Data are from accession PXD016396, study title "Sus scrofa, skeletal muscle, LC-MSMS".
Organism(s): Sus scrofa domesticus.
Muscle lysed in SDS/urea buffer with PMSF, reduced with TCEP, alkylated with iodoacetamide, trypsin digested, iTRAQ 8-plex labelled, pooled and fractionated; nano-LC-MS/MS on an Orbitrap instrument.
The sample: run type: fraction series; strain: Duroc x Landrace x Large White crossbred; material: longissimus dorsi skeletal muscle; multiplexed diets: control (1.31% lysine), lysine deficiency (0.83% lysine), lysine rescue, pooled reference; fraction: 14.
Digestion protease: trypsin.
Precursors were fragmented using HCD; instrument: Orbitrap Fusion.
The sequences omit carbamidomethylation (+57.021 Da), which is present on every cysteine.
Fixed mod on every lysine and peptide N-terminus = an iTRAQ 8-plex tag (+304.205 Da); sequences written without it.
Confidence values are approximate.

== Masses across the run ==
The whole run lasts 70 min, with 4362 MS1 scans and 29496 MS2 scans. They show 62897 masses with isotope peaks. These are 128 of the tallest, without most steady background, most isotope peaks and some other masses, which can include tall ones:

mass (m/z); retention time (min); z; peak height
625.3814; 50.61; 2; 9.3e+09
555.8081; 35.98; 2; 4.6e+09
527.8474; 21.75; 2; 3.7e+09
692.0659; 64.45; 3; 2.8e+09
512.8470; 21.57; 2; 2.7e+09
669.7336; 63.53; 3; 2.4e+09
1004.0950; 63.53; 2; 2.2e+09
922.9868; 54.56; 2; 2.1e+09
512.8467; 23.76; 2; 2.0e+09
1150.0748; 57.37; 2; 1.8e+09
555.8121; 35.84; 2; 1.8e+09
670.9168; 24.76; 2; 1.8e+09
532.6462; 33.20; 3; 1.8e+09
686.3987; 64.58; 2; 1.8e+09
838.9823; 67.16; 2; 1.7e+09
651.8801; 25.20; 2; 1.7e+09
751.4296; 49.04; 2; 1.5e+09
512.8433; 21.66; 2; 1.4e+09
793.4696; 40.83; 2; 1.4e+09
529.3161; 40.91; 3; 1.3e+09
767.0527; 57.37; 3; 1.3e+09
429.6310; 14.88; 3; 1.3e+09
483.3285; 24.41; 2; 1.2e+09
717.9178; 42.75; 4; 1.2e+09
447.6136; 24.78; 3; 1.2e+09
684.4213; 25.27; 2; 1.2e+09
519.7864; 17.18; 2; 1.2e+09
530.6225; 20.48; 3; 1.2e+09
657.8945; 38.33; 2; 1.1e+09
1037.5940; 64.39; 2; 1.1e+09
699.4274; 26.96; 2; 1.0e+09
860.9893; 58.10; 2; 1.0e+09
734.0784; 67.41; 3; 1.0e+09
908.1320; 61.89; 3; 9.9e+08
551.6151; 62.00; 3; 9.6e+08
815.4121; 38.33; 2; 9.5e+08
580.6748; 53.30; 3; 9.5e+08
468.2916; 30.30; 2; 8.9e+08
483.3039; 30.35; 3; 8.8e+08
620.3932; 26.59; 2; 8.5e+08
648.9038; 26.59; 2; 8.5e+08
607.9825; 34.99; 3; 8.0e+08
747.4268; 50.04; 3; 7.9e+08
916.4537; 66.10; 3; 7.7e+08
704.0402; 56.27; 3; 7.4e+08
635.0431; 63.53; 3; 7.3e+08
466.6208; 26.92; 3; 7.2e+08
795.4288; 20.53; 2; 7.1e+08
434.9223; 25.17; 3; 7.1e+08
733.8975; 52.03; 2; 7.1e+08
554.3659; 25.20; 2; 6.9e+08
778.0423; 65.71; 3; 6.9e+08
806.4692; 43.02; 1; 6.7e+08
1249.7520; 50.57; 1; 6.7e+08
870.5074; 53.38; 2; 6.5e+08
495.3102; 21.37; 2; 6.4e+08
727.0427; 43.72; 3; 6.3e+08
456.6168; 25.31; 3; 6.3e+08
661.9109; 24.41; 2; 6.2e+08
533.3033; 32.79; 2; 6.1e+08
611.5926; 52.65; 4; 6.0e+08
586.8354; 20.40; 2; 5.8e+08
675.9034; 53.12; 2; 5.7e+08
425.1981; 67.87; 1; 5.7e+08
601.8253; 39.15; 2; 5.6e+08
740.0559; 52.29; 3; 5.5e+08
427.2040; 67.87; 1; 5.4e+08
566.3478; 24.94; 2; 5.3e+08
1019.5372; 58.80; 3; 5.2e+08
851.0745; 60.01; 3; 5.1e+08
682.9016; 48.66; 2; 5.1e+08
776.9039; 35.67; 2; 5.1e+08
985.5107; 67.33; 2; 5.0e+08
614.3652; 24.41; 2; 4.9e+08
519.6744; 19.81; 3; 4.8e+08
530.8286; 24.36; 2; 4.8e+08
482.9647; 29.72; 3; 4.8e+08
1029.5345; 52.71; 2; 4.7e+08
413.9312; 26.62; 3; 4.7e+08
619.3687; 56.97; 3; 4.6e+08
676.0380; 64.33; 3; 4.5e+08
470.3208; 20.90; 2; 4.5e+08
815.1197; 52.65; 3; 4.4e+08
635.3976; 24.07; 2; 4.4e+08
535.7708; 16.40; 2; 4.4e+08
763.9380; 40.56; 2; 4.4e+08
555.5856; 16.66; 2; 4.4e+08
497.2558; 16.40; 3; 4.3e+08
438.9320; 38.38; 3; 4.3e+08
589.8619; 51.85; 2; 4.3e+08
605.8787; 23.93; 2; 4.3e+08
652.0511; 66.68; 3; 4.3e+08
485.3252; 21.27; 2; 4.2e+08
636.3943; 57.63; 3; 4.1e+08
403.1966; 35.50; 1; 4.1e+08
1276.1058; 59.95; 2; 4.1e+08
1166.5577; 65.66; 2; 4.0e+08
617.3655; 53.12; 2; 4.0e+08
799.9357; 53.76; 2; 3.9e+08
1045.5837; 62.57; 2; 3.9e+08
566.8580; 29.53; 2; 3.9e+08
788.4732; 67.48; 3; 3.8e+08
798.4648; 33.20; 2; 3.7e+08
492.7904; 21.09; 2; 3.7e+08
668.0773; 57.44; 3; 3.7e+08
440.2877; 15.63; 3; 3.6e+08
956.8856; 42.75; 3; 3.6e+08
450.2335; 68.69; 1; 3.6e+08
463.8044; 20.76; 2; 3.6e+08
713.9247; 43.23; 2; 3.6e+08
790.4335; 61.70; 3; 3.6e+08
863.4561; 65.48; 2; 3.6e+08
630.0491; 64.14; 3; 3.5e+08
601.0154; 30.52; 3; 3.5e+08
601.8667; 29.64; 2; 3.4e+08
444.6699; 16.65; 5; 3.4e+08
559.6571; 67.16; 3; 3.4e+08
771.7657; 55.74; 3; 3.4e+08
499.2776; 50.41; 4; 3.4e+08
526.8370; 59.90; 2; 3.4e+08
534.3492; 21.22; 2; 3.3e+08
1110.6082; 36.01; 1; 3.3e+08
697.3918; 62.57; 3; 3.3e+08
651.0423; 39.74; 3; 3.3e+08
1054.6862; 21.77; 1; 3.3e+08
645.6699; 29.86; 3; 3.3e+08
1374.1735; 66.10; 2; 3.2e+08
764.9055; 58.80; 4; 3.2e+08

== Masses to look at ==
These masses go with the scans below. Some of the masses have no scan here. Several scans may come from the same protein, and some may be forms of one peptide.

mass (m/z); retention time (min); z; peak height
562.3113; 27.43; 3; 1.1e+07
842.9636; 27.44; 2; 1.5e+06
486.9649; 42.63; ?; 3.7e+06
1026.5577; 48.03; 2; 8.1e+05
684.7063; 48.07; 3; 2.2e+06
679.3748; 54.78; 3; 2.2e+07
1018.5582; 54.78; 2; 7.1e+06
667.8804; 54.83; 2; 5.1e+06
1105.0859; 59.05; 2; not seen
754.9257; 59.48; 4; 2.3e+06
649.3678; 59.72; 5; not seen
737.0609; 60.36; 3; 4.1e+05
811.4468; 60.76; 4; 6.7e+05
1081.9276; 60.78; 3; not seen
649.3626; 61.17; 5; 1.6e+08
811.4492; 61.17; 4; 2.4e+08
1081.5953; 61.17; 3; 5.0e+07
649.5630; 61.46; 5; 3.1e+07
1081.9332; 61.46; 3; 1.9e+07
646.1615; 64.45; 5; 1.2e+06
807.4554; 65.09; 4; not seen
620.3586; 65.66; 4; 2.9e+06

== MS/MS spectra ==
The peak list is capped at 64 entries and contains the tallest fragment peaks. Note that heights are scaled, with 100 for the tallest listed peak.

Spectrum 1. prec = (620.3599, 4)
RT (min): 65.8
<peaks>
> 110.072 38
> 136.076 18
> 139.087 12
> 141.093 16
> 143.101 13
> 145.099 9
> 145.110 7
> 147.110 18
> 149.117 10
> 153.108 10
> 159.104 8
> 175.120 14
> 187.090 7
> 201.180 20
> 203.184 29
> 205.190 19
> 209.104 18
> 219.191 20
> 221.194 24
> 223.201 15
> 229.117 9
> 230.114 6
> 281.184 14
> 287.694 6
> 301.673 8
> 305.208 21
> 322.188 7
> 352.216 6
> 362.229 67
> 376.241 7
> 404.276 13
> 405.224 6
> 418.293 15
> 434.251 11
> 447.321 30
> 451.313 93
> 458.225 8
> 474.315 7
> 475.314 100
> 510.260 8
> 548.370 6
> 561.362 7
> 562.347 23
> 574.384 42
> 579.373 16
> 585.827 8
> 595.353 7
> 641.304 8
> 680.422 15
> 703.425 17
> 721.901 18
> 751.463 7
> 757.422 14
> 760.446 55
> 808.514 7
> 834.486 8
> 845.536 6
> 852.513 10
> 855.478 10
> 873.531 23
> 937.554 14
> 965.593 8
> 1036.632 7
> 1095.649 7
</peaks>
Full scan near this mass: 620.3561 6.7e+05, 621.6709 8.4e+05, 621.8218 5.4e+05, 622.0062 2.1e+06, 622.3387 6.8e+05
Interpretation: GIVEGLMTTVHAITATQK
Est. probability: 0.99
Assignments: {"475.314": "b_2", "451.313": "y_1", "362.229": "b_1", "760.446": "b_5", "574.384": "b_3", "110.072": "imm. H", "447.321": "a_2", "873.531": "b_6", "562.347": "y_2-NH3", "209.104": "HA internal", "721.901": "b_11++", "703.425": "b_4", "579.373": "y_2", "680.422": "y_3", "757.422": "b_12++", "852.513": "y_5", "855.478": "b_14-H2O++", "229.117": "VE internal", "965.593": "y_6", "834.486": "y_5-H2O", "376.241": "y_4++", "1036.632": "y_7", "322.188": "HAI internal", "751.463": "y_4", "561.362": "y_2-H2O", "230.114": "TQ internal", "845.536": "a_6"}

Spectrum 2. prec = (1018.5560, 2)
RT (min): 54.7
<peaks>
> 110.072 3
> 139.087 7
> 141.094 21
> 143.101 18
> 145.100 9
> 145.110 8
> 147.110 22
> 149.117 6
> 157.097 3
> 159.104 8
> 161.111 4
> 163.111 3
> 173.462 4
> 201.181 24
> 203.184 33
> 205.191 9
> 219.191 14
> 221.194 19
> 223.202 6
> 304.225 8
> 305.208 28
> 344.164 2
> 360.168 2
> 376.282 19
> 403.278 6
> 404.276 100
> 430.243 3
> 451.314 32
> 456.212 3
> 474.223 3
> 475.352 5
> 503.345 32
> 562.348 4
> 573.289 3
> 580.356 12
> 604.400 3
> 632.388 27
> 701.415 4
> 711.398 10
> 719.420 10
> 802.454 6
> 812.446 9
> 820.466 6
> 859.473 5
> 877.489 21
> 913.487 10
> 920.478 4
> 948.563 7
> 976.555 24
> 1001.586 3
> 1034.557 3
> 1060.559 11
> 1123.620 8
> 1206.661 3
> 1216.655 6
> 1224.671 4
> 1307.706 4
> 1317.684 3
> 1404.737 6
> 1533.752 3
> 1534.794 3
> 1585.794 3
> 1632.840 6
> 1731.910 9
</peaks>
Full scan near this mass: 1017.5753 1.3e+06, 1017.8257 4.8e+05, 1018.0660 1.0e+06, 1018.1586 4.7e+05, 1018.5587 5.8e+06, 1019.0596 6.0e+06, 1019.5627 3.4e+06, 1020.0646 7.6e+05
Interpretation: VVESTGVFTTMEK
Est. probability: 0.99
Assignments: {"404.276": "b_1", "451.314": "y_1", "503.345": "b_2", "632.388": "b_3", "976.555": "b_7", "877.489": "b_6", "376.282": "a_1", "580.356": "y_2", "1060.559": "y_6", "719.420": "b_4", "711.398": "y_3", "913.487": "y_5", "812.446": "y_4", "1123.620": "b_8", "948.563": "a_7", "1404.737": "y_10", "1216.655": "y_8", "802.454": "b_5-H2O", "820.466": "b_5", "1632.840": "y_12", "475.352": "a_2", "859.473": "b_6-H2O", "1307.706": "b_10-H2O", "562.348": "y_2-H2O", "701.415": "b_4-H2O", "1224.671": "b_9", "604.400": "a_3", "1533.752": "y_11", "157.097": "GV internal", "1317.684": "y_9", "1206.661": "b_9-H2O", "1585.794": "b_12"}

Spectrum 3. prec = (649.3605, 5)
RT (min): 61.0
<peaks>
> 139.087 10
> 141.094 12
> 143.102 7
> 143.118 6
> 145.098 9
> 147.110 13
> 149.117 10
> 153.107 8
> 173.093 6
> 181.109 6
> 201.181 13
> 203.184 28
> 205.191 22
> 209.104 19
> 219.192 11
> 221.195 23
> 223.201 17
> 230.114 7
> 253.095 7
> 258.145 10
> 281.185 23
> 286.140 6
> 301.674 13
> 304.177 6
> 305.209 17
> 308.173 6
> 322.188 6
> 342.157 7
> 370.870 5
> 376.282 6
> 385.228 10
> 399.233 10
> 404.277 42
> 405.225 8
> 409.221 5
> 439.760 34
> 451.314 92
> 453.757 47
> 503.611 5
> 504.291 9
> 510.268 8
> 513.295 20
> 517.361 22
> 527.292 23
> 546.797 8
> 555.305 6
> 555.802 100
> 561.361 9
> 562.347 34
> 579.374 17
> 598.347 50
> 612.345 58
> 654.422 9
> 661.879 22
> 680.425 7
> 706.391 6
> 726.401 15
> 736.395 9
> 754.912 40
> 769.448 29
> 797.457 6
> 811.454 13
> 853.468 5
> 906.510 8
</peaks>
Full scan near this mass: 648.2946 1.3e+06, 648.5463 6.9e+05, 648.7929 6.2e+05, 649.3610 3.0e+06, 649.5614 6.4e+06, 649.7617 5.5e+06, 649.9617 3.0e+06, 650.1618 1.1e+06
Relative to scan 1, this peptide measures about 764.36 Da heavier. The peaks in common include scan 1's y_1, y_2 and y_3.
Interpretation: VIHDHFGIVEGLM[Oxidation]TTVHAITATQK
Est. probability: 0.99
Assignments: {"555.802": "b_7++", "451.314": "y_1", "612.345": "b_8++", "453.757": "b_5++", "404.277": "b_1", "754.912": "b_11++", "562.347": "y_2-NH3", "769.448": "b_4", "527.292": "b_6++", "517.361": "b_2", "661.879": "b_9++", "209.104": "HA internal", "579.374": "y_2", "726.401": "b_10++", "811.454": "b_12++", "385.228": "b_4++", "654.422": "b_3", "561.361": "y_2-H2O", "736.395": "b_17+++", "145.098": "TA-CO internal", "546.797": "b_7-H2O++", "906.510": "b_5", "680.425": "y_3", "230.114": "TQ internal", "342.157": "HFG internal", "253.095": "HD internal", "286.140": "VEG internal", "181.109": "HA-CO internal", "322.188": "HAI internal", "308.173": "VHA internal", "173.093": "TA internal", "376.282": "a_1", "370.870": "b_7+++", "503.611": "b_11+++", "409.221": "TVHA internal"}

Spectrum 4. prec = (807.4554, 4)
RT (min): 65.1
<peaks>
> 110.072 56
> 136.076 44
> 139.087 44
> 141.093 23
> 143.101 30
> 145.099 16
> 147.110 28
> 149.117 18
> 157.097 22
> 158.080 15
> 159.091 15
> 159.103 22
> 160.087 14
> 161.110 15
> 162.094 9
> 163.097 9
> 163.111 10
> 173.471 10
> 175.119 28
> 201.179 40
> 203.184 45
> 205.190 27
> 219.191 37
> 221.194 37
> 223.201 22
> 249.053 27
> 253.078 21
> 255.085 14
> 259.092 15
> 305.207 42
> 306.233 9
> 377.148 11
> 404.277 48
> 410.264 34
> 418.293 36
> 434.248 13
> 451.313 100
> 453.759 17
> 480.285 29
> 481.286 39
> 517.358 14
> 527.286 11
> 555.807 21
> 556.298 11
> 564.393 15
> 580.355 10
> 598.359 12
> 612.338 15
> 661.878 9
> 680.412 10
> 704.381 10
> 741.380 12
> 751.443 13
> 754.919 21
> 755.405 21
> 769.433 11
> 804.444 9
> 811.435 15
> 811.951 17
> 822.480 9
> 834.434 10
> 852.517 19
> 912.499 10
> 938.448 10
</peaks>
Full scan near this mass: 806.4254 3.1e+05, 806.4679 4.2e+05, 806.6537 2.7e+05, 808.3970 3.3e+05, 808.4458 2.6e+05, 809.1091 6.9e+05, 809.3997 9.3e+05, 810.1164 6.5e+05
Compared with scan 3, this peptide measures about 15.97 Da lighter. Recurring here: scan 3's b_6++, b_7++, b_8++, b_9++, b_11++, b_12++, y_1 and y_3.
Interpretation: VIHDHFGIVEGLMTTVHAITATQK
Est. probability: 0.90
Assignments: {"451.313": "y_1", "110.072": "imm. H", "404.277": "b_1", "305.207": "intact tag", "555.807": "b_7++", "754.919": "b_11++", "852.517": "y_5", "453.759": "b_5++", "612.338": "b_8++", "811.435": "b_12++", "517.358": "b_2", "751.443": "b_4-H2O", "527.286": "b_6++", "769.433": "b_4", "680.412": "y_3", "661.878": "b_9++"}

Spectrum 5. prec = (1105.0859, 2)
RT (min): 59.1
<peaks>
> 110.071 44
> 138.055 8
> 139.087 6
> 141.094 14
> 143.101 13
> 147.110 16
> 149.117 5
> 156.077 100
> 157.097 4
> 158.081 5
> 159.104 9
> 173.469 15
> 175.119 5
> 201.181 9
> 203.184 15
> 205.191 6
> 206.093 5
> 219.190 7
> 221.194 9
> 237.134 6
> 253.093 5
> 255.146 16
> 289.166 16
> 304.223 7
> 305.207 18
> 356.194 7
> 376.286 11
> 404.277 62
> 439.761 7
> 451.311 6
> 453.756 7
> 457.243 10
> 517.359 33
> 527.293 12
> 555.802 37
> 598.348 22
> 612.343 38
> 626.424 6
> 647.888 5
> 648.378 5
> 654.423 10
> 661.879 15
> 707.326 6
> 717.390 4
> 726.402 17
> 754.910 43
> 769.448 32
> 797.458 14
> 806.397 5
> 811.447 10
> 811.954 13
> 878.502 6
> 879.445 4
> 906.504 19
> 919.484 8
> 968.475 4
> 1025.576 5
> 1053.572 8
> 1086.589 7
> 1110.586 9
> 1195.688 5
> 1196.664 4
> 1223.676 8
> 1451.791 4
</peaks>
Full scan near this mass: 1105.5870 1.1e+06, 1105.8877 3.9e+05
Relative to scan 4, the neutral mass is about 1017.64 Da lighter. Recurring here: scan 4's b_1, b_2, b_4, b_8++, b_9++, b_11++ and b_12++.
Interpretation: VIHDHFGIVEGLMTTVH
Est. probability: 0.99
Assignments: {"156.077": "y_1", "404.277": "b_1", "110.071": "imm. H", "754.910": "b_11++", "612.343": "b_8++", "517.359": "b_2", "769.448": "b_4", "906.504": "b_5", "726.402": "b_10++", "255.146": "y_2", "661.879": "b_9++", "811.954": "b_12++ isotope", "376.286": "a_1", "457.243": "y_4", "654.423": "b_3", "811.447": "b_12++", "1110.586": "b_7", "1053.572": "b_6", "1223.676": "b_8", "356.194": "y_3", "626.424": "a_3", "237.134": "y_2-H2O", "1195.688": "a_8", "253.093": "HD internal", "1025.576": "a_6", "1451.791": "b_10", "968.475": "y_9-H2O", "717.390": "b_10-H2O++"}

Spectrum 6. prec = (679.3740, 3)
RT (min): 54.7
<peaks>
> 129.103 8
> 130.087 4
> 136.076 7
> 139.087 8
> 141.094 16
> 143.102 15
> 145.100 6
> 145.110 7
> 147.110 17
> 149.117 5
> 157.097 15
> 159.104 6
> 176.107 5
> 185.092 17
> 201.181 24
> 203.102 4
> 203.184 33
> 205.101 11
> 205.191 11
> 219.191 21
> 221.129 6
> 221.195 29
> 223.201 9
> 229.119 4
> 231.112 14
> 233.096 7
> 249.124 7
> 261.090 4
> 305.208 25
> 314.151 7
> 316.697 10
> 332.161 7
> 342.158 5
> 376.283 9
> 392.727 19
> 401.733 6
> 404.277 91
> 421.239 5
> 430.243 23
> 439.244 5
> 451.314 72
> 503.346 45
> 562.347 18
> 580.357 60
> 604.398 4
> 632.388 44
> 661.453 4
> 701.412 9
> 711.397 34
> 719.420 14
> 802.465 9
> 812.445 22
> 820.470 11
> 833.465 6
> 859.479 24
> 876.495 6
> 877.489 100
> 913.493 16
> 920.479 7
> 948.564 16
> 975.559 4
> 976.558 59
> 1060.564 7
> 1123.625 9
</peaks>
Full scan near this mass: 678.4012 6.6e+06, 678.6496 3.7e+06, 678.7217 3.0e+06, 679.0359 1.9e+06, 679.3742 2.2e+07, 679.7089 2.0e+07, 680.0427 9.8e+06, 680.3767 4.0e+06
Same neutral mass as scan 2, at another charge and at about the same time. The peaks in common include scan 2's b_7, b_8, y_1, y_2, y_3, y_4, y_5 and y_6.
Interpretation: VVESTGVFTTMEK
Est. probability: 0.99
Assignments: {"877.489": "b_6", "404.277": "b_1", "451.314": "y_1", "580.357": "y_2", "976.558": "b_7", "503.346": "b_2", "632.388": "b_3", "711.397": "y_3", "859.479": "b_6-H2O", "812.445": "y_4", "562.347": "y_2-H2O", "185.092": "TT-H2O internal", "913.493": "y_5", "948.564": "a_7", "157.097": "GV internal", "719.420": "b_4", "231.112": "FT-H2O internal", "820.470": "b_5", "205.101": "TM-CO internal", "376.283": "a_1", "802.465": "b_5-H2O", "701.412": "b_4-H2O", "1123.625": "b_8", "129.103": "GV-CO internal", "249.124": "FT internal", "233.096": "TM internal", "1060.564": "y_6", "221.129": "FT-CO internal", "229.119": "VE internal", "261.090": "ME internal", "203.102": "TT internal", "604.398": "a_3"}

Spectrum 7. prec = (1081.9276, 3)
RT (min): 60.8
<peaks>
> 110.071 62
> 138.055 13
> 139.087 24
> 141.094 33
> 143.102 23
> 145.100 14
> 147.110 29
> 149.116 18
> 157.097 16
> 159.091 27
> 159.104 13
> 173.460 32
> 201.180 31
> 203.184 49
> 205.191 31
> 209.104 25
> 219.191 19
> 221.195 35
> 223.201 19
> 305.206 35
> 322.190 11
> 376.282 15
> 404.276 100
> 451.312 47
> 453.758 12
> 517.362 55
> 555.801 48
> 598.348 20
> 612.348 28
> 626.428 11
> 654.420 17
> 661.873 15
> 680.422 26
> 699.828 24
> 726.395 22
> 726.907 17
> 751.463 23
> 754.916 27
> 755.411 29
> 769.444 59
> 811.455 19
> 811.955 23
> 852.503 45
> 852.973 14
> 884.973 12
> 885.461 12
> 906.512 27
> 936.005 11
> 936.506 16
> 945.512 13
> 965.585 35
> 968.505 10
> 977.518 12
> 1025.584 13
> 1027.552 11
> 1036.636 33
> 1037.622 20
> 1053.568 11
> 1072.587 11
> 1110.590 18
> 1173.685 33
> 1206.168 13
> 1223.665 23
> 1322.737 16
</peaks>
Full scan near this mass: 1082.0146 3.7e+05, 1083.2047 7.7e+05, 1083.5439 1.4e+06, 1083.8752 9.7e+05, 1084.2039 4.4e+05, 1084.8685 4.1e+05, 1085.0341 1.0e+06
Interpretation: VIHDHFGIVEGLM[Oxidation]TTVHAITATQK via the M+1 peak
Est. probability: 0.98
Assignments: {"404.276": "b_1", "110.071": "imm. H", "769.444": "b_4", "517.362": "b_2", "555.801": "b_7++", "451.312": "y_1", "852.503": "y_5", "965.585": "y_6", "1036.636": "y_7", "1173.685": "y_8", "755.411": "b_11++ isotope", "612.348": "b_8++", "906.512": "b_5", "754.916": "b_11++", "680.422": "y_3", "751.463": "y_4", "811.955": "b_12++ isotope", "1223.665": "b_8", "726.395": "b_10++", "811.455": "b_12++", "1110.590": "b_7", "654.420": "b_3", "1322.737": "b_9", "661.873": "b_9++", "376.282": "a_1", "884.973": "b_13++", "453.758": "b_5++", "1053.568": "b_6", "626.428": "a_3"}

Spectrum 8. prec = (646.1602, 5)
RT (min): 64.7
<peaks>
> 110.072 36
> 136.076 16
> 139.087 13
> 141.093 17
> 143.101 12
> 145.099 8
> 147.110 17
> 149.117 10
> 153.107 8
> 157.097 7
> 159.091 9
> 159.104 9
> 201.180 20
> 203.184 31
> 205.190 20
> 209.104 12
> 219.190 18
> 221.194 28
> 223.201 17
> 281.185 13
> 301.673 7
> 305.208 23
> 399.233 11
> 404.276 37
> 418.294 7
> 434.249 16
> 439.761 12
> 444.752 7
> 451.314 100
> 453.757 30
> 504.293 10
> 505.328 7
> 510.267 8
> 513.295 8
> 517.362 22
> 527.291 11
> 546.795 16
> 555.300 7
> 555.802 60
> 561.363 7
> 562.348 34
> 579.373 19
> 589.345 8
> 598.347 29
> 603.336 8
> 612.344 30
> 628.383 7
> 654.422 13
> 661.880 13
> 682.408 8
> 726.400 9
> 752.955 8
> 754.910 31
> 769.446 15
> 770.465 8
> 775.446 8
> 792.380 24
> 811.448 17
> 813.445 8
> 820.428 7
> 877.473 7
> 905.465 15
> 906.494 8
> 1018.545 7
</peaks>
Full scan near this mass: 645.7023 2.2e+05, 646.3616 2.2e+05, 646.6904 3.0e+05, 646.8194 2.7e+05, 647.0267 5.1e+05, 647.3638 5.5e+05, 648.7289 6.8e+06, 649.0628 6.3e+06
Same neutral mass as scan 4, at another charge and at about the same time. Recurring here: scan 4's b_5++, b_6++, b_7++, b_8++, b_9++, b_11++, b_12++ and y_1.
Interpretation: VIHDHFGIVEGLMTTVHAITATQK
Est. probability: 0.99
Assignments: {"451.314": "y_1", "555.802": "b_7++", "404.276": "b_1", "110.072": "imm. H", "562.348": "y_2-NH3", "754.910": "b_11++", "612.344": "b_8++", "453.757": "b_5++", "517.362": "b_2", "579.373": "y_2", "811.448": "b_12++", "546.795": "b_7-H2O++", "769.446": "b_4", "661.880": "b_9++", "654.422": "b_3", "209.104": "HA internal", "527.291": "b_6++", "726.400": "b_10++", "603.336": "b_8-H2O++", "906.494": "b_5", "1018.545": "b_16-H2O++", "561.363": "y_2-H2O", "444.752": "b_5-H2O++"}

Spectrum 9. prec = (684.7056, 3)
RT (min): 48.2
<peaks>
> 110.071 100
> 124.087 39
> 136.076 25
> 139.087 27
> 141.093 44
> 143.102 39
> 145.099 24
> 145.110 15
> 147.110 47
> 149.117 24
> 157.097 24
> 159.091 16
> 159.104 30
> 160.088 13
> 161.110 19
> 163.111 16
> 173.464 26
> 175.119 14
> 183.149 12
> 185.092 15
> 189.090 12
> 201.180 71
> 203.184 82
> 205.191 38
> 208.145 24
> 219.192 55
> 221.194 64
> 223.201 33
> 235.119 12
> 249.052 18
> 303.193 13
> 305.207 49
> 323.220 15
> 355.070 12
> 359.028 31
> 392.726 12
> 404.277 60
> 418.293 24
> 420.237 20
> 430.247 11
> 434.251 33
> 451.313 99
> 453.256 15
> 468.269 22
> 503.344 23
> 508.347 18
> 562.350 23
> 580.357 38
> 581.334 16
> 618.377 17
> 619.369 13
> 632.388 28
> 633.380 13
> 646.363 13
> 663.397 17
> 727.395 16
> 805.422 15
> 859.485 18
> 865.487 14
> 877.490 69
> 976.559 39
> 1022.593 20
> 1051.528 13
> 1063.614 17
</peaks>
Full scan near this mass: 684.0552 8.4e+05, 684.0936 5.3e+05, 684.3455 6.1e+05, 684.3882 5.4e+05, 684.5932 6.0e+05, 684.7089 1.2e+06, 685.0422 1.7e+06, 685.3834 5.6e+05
Against scan 6, the neutral mass is about 15.99 Da heavier. The peaks in common include scan 6's b_1, b_2, b_3, b_6, b_7, y_1 and y_2. Moved by the same mass: that scan's y_3 to 727.395.
Interpretation: VVESTGVFTTM[Oxidation]EK
Est. probability: 0.99
Assignments: {"451.313": "y_1", "877.490": "b_6", "404.277": "b_1", "976.559": "b_7", "580.357": "y_2", "632.388": "b_3", "503.344": "b_2", "562.350": "y_2-H2O", "859.485": "b_6-H2O", "663.397": "y_3-CH4SO", "727.395": "y_3", "865.487": "y_5-CH4SO"}

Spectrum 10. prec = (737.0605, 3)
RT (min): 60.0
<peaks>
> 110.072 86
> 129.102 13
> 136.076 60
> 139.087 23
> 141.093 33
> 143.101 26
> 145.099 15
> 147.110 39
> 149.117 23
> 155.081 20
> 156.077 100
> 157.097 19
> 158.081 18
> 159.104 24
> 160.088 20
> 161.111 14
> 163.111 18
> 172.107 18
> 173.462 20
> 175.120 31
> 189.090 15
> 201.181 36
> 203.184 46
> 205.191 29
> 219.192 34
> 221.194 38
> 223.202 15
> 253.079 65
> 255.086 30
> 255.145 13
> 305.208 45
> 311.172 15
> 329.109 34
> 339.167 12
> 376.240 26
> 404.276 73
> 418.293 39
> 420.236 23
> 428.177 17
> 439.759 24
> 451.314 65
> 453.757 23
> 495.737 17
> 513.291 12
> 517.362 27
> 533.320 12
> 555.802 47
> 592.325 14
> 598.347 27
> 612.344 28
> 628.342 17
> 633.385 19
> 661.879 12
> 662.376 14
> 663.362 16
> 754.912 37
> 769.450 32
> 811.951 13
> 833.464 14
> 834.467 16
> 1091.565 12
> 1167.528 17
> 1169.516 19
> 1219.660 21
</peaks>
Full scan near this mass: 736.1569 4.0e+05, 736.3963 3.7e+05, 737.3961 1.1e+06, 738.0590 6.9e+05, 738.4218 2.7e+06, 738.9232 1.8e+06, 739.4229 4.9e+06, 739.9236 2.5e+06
The same neutral mass as scan 5, at another charge. The peaks in common include scan 5's b_1, b_2, b_4, b_8++, b_9++, b_11++, y_1 and y_2.
Interpretation: VIHDHFGIVEGLMTTVH
Est. probability: 0.99
Assignments: {"156.077": "y_1", "110.072": "imm. H", "404.276": "b_1", "555.802": "b_7++", "754.912": "b_11++", "769.450": "b_4", "612.344": "b_8++", "517.362": "b_2", "453.757": "b_5++", "662.376": "b_9++ isotope", "255.145": "y_2", "661.879": "b_9++"}

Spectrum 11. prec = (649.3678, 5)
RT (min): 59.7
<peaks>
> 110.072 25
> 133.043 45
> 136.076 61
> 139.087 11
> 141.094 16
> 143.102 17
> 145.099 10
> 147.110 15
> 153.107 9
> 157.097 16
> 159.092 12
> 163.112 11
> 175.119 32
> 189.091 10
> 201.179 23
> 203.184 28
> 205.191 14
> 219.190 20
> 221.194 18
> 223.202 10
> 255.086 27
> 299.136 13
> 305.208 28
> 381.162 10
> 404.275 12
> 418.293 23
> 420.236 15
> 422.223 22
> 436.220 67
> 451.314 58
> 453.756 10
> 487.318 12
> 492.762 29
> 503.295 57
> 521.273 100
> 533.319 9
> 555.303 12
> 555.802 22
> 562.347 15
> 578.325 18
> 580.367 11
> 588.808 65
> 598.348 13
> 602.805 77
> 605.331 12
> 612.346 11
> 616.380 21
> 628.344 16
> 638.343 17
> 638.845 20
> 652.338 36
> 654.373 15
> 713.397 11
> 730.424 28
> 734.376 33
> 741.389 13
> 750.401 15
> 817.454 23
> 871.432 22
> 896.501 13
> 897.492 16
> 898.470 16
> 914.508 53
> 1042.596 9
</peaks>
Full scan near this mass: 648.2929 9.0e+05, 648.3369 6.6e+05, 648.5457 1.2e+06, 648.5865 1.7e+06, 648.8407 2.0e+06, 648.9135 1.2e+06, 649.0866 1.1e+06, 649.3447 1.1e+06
Same precursor as scan 3. Shared peaks include scan 3's b_1, b_5++, b_7++, b_8++ and y_1.
Interpretation: VIHDHFGIVEGLM[Oxidation]TTVHAITATQK
Est. probability: 0.90
Assignments: {"451.314": "y_1", "110.072": "imm. H", "555.802": "b_7++", "562.347": "y_2-NH3", "896.501": "y_14++", "404.275": "b_1", "612.346": "b_8++", "453.756": "b_5++"}

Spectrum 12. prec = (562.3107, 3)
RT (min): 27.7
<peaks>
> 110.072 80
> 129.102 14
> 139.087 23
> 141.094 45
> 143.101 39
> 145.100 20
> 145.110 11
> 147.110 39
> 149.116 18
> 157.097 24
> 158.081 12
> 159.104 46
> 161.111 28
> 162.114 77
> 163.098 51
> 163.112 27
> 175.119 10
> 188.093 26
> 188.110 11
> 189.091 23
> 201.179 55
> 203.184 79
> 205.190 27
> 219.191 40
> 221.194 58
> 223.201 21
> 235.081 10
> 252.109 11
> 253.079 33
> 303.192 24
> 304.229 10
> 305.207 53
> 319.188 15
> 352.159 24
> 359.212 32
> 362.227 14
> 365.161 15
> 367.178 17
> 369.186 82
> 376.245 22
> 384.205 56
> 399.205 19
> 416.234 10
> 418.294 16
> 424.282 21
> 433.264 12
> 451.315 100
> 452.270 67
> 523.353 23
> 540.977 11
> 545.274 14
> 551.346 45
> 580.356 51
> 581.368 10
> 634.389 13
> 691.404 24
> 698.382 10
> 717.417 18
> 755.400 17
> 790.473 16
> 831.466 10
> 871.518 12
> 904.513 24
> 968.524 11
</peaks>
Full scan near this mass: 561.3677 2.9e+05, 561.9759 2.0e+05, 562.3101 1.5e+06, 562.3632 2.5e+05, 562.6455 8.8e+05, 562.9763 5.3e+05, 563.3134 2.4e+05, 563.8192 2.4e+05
Interpretation: FVM[Oxidation]GVNHEK
Est. probability: 0.99
Assignments: {"451.315": "y_1", "110.072": "imm. H", "580.356": "y_2", "551.346": "b_2", "359.212": "y_3++", "691.404": "b_4-CH4SO", "904.513": "b_6-CH4SO", "523.353": "a_2", "424.282": "a_1", "717.417": "y_3", "755.400": "b_4", "790.473": "b_5-CH4SO", "540.977": "parent-CH4SO+++", "968.524": "b_6", "698.382": "b_3", "831.466": "y_4", "416.234": "y_4++"}

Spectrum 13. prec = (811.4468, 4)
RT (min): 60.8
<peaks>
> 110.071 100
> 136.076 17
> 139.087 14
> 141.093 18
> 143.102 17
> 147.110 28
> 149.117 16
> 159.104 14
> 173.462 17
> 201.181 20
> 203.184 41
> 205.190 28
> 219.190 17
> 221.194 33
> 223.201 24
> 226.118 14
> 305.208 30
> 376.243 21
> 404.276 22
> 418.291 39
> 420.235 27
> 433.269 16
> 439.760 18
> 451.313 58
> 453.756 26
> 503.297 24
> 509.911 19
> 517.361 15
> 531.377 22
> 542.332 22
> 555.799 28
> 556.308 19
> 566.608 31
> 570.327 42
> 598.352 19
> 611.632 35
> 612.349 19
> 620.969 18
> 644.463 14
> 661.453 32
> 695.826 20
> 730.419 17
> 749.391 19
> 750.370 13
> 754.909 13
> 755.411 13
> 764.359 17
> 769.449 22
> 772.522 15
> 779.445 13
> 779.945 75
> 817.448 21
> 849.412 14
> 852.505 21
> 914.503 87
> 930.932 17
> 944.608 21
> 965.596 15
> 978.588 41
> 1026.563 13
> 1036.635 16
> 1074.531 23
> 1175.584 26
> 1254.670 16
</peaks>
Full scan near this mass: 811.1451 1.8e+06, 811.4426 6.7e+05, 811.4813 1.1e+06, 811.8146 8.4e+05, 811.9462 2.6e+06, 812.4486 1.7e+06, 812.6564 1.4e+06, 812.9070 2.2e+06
The same neutral mass as scan 3, at another charge and at about the same time. Recurring here: scan 3's b_1, b_2, b_4, b_5++, b_7++, b_8++, b_11++ and y_1.
Interpretation: VIHDHFGIVEGLM[Oxidation]TTVHAITATQK
Est. probability: 0.90
Assignments: {"110.071": "imm. H", "451.313": "y_1", "555.799": "b_7++", "453.756": "b_5++", "404.276": "b_1", "769.449": "b_4", "852.505": "y_5", "612.349": "b_8++", "1036.635": "y_7", "965.596": "y_6", "517.361": "b_2", "755.411": "b_11++ isotope", "1026.563": "b_16-H2O++", "754.909": "b_11++"}
Apparently also in the isolation window: LLLQATPQFHPGYPLK [z=3] - b_2 531.377, b_3 644.463, y_3 661.453, b_4 772.522, b_6 944.608, y_6 978.588

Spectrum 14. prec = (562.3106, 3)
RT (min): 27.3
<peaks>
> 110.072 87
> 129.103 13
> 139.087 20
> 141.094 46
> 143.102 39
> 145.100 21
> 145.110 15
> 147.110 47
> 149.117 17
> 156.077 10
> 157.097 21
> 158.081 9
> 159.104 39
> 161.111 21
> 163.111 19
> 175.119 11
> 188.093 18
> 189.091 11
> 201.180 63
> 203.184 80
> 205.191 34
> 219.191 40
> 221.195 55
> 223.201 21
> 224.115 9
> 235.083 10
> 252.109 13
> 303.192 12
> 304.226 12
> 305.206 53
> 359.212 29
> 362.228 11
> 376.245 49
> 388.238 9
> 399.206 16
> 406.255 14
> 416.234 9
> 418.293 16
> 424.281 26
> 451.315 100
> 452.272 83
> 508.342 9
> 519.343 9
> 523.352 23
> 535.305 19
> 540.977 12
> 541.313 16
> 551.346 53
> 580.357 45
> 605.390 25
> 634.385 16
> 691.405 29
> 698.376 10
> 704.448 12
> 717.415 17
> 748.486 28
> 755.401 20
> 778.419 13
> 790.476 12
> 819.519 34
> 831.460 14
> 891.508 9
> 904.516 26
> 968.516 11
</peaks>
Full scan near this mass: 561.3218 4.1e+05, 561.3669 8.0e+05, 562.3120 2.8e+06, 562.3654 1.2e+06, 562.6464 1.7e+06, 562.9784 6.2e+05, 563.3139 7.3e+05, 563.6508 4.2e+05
The same precursor as scan 12 and at about the same time. Shared peaks include scan 12's b_4, b_6, y_1, y_2, y_3, y_3++, y_4 and y_4++.
Interpretation: FVM[Oxidation]GVNHEK
Est. probability: 0.99
Assignments: {"451.315": "y_1", "110.072": "imm. H", "452.272": "b_1", "551.346": "b_2", "580.357": "y_2", "691.405": "b_4-CH4SO", "359.212": "y_3++", "424.281": "a_1", "904.516": "b_6-CH4SO", "523.352": "a_2", "755.401": "b_4", "717.415": "y_3", "634.385": "b_3-CH4SO", "541.313": "parent-CH4SO+++ isotope", "831.460": "y_4", "790.476": "b_5-CH4SO", "540.977": "parent-CH4SO+++", "968.516": "b_6", "698.376": "b_3", "416.234": "y_4++"}

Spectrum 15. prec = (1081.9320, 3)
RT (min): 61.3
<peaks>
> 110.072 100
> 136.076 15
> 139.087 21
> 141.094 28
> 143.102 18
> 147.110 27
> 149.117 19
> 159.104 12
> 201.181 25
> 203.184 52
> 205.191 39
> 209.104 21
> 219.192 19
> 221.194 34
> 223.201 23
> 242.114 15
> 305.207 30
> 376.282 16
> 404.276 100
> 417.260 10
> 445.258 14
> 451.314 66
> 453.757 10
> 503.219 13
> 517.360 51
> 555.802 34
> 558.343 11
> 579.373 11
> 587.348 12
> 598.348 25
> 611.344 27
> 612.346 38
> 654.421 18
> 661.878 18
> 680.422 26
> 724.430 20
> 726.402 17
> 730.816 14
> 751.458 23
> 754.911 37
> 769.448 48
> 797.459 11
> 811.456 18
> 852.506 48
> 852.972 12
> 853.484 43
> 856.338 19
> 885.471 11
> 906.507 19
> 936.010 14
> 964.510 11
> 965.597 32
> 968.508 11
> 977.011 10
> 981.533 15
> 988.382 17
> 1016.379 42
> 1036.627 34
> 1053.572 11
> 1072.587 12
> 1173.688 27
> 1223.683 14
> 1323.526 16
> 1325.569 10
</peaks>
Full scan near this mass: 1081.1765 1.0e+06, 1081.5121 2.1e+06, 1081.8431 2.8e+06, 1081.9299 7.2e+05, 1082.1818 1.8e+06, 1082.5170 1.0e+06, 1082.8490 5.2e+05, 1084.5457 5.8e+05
Interpretation: VIHDHFGIVEGLM[Oxidation]TTVHAITATQK via the M+1 peak
Est. probability: 0.99
Assignments: {"110.072": "imm. H", "404.276": "b_1", "451.314": "y_1", "517.360": "b_2", "769.448": "b_4", "852.506": "y_5", "612.346": "b_8++", "754.911": "b_11++", "1036.627": "y_7", "555.802": "b_7++", "965.597": "y_6", "1173.688": "y_8", "680.422": "y_3", "751.458": "y_4", "209.104": "HA internal", "906.507": "b_5", "811.456": "b_12++", "654.421": "b_3", "661.878": "b_9++", "726.402": "b_10++", "376.282": "a_1", "1223.683": "b_8", "587.348": "y_8++", "579.373": "y_2", "1053.572": "b_6", "453.757": "b_5++", "977.011": "b_15-H2O++"}

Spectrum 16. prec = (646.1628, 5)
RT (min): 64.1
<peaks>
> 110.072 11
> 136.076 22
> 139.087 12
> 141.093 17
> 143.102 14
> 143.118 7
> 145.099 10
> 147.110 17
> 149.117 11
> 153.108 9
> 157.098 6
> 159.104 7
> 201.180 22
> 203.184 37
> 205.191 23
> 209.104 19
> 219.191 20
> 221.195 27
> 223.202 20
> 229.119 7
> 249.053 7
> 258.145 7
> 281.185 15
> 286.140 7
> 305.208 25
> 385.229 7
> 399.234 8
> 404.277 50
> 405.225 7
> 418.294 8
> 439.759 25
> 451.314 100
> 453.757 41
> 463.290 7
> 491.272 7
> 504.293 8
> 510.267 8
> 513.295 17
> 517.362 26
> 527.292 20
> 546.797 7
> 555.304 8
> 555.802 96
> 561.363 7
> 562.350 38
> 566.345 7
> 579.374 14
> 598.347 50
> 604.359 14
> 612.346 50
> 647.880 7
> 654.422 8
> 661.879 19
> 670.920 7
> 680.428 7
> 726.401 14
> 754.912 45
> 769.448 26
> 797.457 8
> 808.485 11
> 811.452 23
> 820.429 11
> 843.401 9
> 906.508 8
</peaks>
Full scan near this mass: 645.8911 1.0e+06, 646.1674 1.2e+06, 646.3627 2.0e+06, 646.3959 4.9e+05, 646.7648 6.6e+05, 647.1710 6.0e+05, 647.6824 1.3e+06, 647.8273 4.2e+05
Same precursor as scan 8. Shared peaks include that scan's b_7++, b_8++, b_9++, b_10++, b_11++, b_12++, y_1 and y_2.
Interpretation: VIHDHFGIVEGLMTTVHAITATQK
Est. probability: 0.99
Assignments: {"451.314": "y_1", "555.802": "b_7++", "404.277": "b_1", "612.346": "b_8++", "754.912": "b_11++", "453.757": "b_5++", "562.350": "y_2-NH3", "517.362": "b_2", "769.448": "b_4", "811.452": "b_12++", "527.292": "b_6++", "209.104": "HA internal", "661.879": "b_9++", "726.401": "b_10++", "579.374": "y_2", "110.072": "imm. H", "654.422": "b_3", "906.508": "b_5", "385.229": "b_4++", "561.363": "y_2-H2O", "680.428": "y_3", "546.797": "b_7-H2O++", "286.140": "VEG internal", "229.119": "VE internal"}

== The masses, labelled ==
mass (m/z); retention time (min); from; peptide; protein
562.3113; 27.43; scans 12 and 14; FVM[Oxidation]GVNHEK; GAPDH
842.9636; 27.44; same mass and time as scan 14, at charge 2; FVM[Oxidation]GVNHEK; GAPDH
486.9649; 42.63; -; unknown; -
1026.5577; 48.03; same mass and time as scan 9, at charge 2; VVESTGVFTTM[Oxidation]EK; GAPDH
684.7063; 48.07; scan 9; VVESTGVFTTM[Oxidation]EK; GAPDH
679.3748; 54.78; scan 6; VVESTGVFTTMEK; GAPDH
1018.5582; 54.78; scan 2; VVESTGVFTTMEK; GAPDH
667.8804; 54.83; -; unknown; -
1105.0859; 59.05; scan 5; VIHDHFGIVEGLMTTVH; GAPDH
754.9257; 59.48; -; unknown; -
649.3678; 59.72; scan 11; VIHDHFGIVEGLM[Oxidation]TTVHAITATQK; GAPDH
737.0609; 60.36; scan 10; VIHDHFGIVEGLMTTVH; GAPDH
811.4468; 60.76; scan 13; VIHDHFGIVEGLM[Oxidation]TTVHAITATQK; GAPDH
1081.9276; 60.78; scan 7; VIHDHFGIVEGLM[Oxidation]TTVHAITATQK via the M+1 peak; GAPDH
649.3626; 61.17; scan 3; VIHDHFGIVEGLM[Oxidation]TTVHAITATQK; GAPDH
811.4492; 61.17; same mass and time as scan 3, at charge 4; VIHDHFGIVEGLM[Oxidation]TTVHAITATQK; GAPDH
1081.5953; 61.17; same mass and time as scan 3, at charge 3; VIHDHFGIVEGLM[Oxidation]TTVHAITATQK; GAPDH
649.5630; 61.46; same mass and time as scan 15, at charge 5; VIHDHFGIVEGLM[Oxidation]TTVHAITATQK via the M+1 peak; GAPDH
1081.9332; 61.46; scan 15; VIHDHFGIVEGLM[Oxidation]TTVHAITATQK via the M+1 peak; GAPDH
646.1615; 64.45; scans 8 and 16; VIHDHFGIVEGLMTTVHAITATQK; GAPDH
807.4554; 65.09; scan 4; VIHDHFGIVEGLMTTVHAITATQK; GAPDH
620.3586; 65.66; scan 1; GIVEGLMTTVHAITATQK; GAPDH

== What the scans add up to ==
- Scans 1, 2, 3, 4, 5, 6, 7, 8, 9, 10, 11, 12, 13, 14, 15 and 16: 5 peptides of Glyceraldehyde-3-phosphate dehydrogenase (GAPDH, P00355). These scans cover residues 93-105, 129-137 and 161-184 of its 333 residues.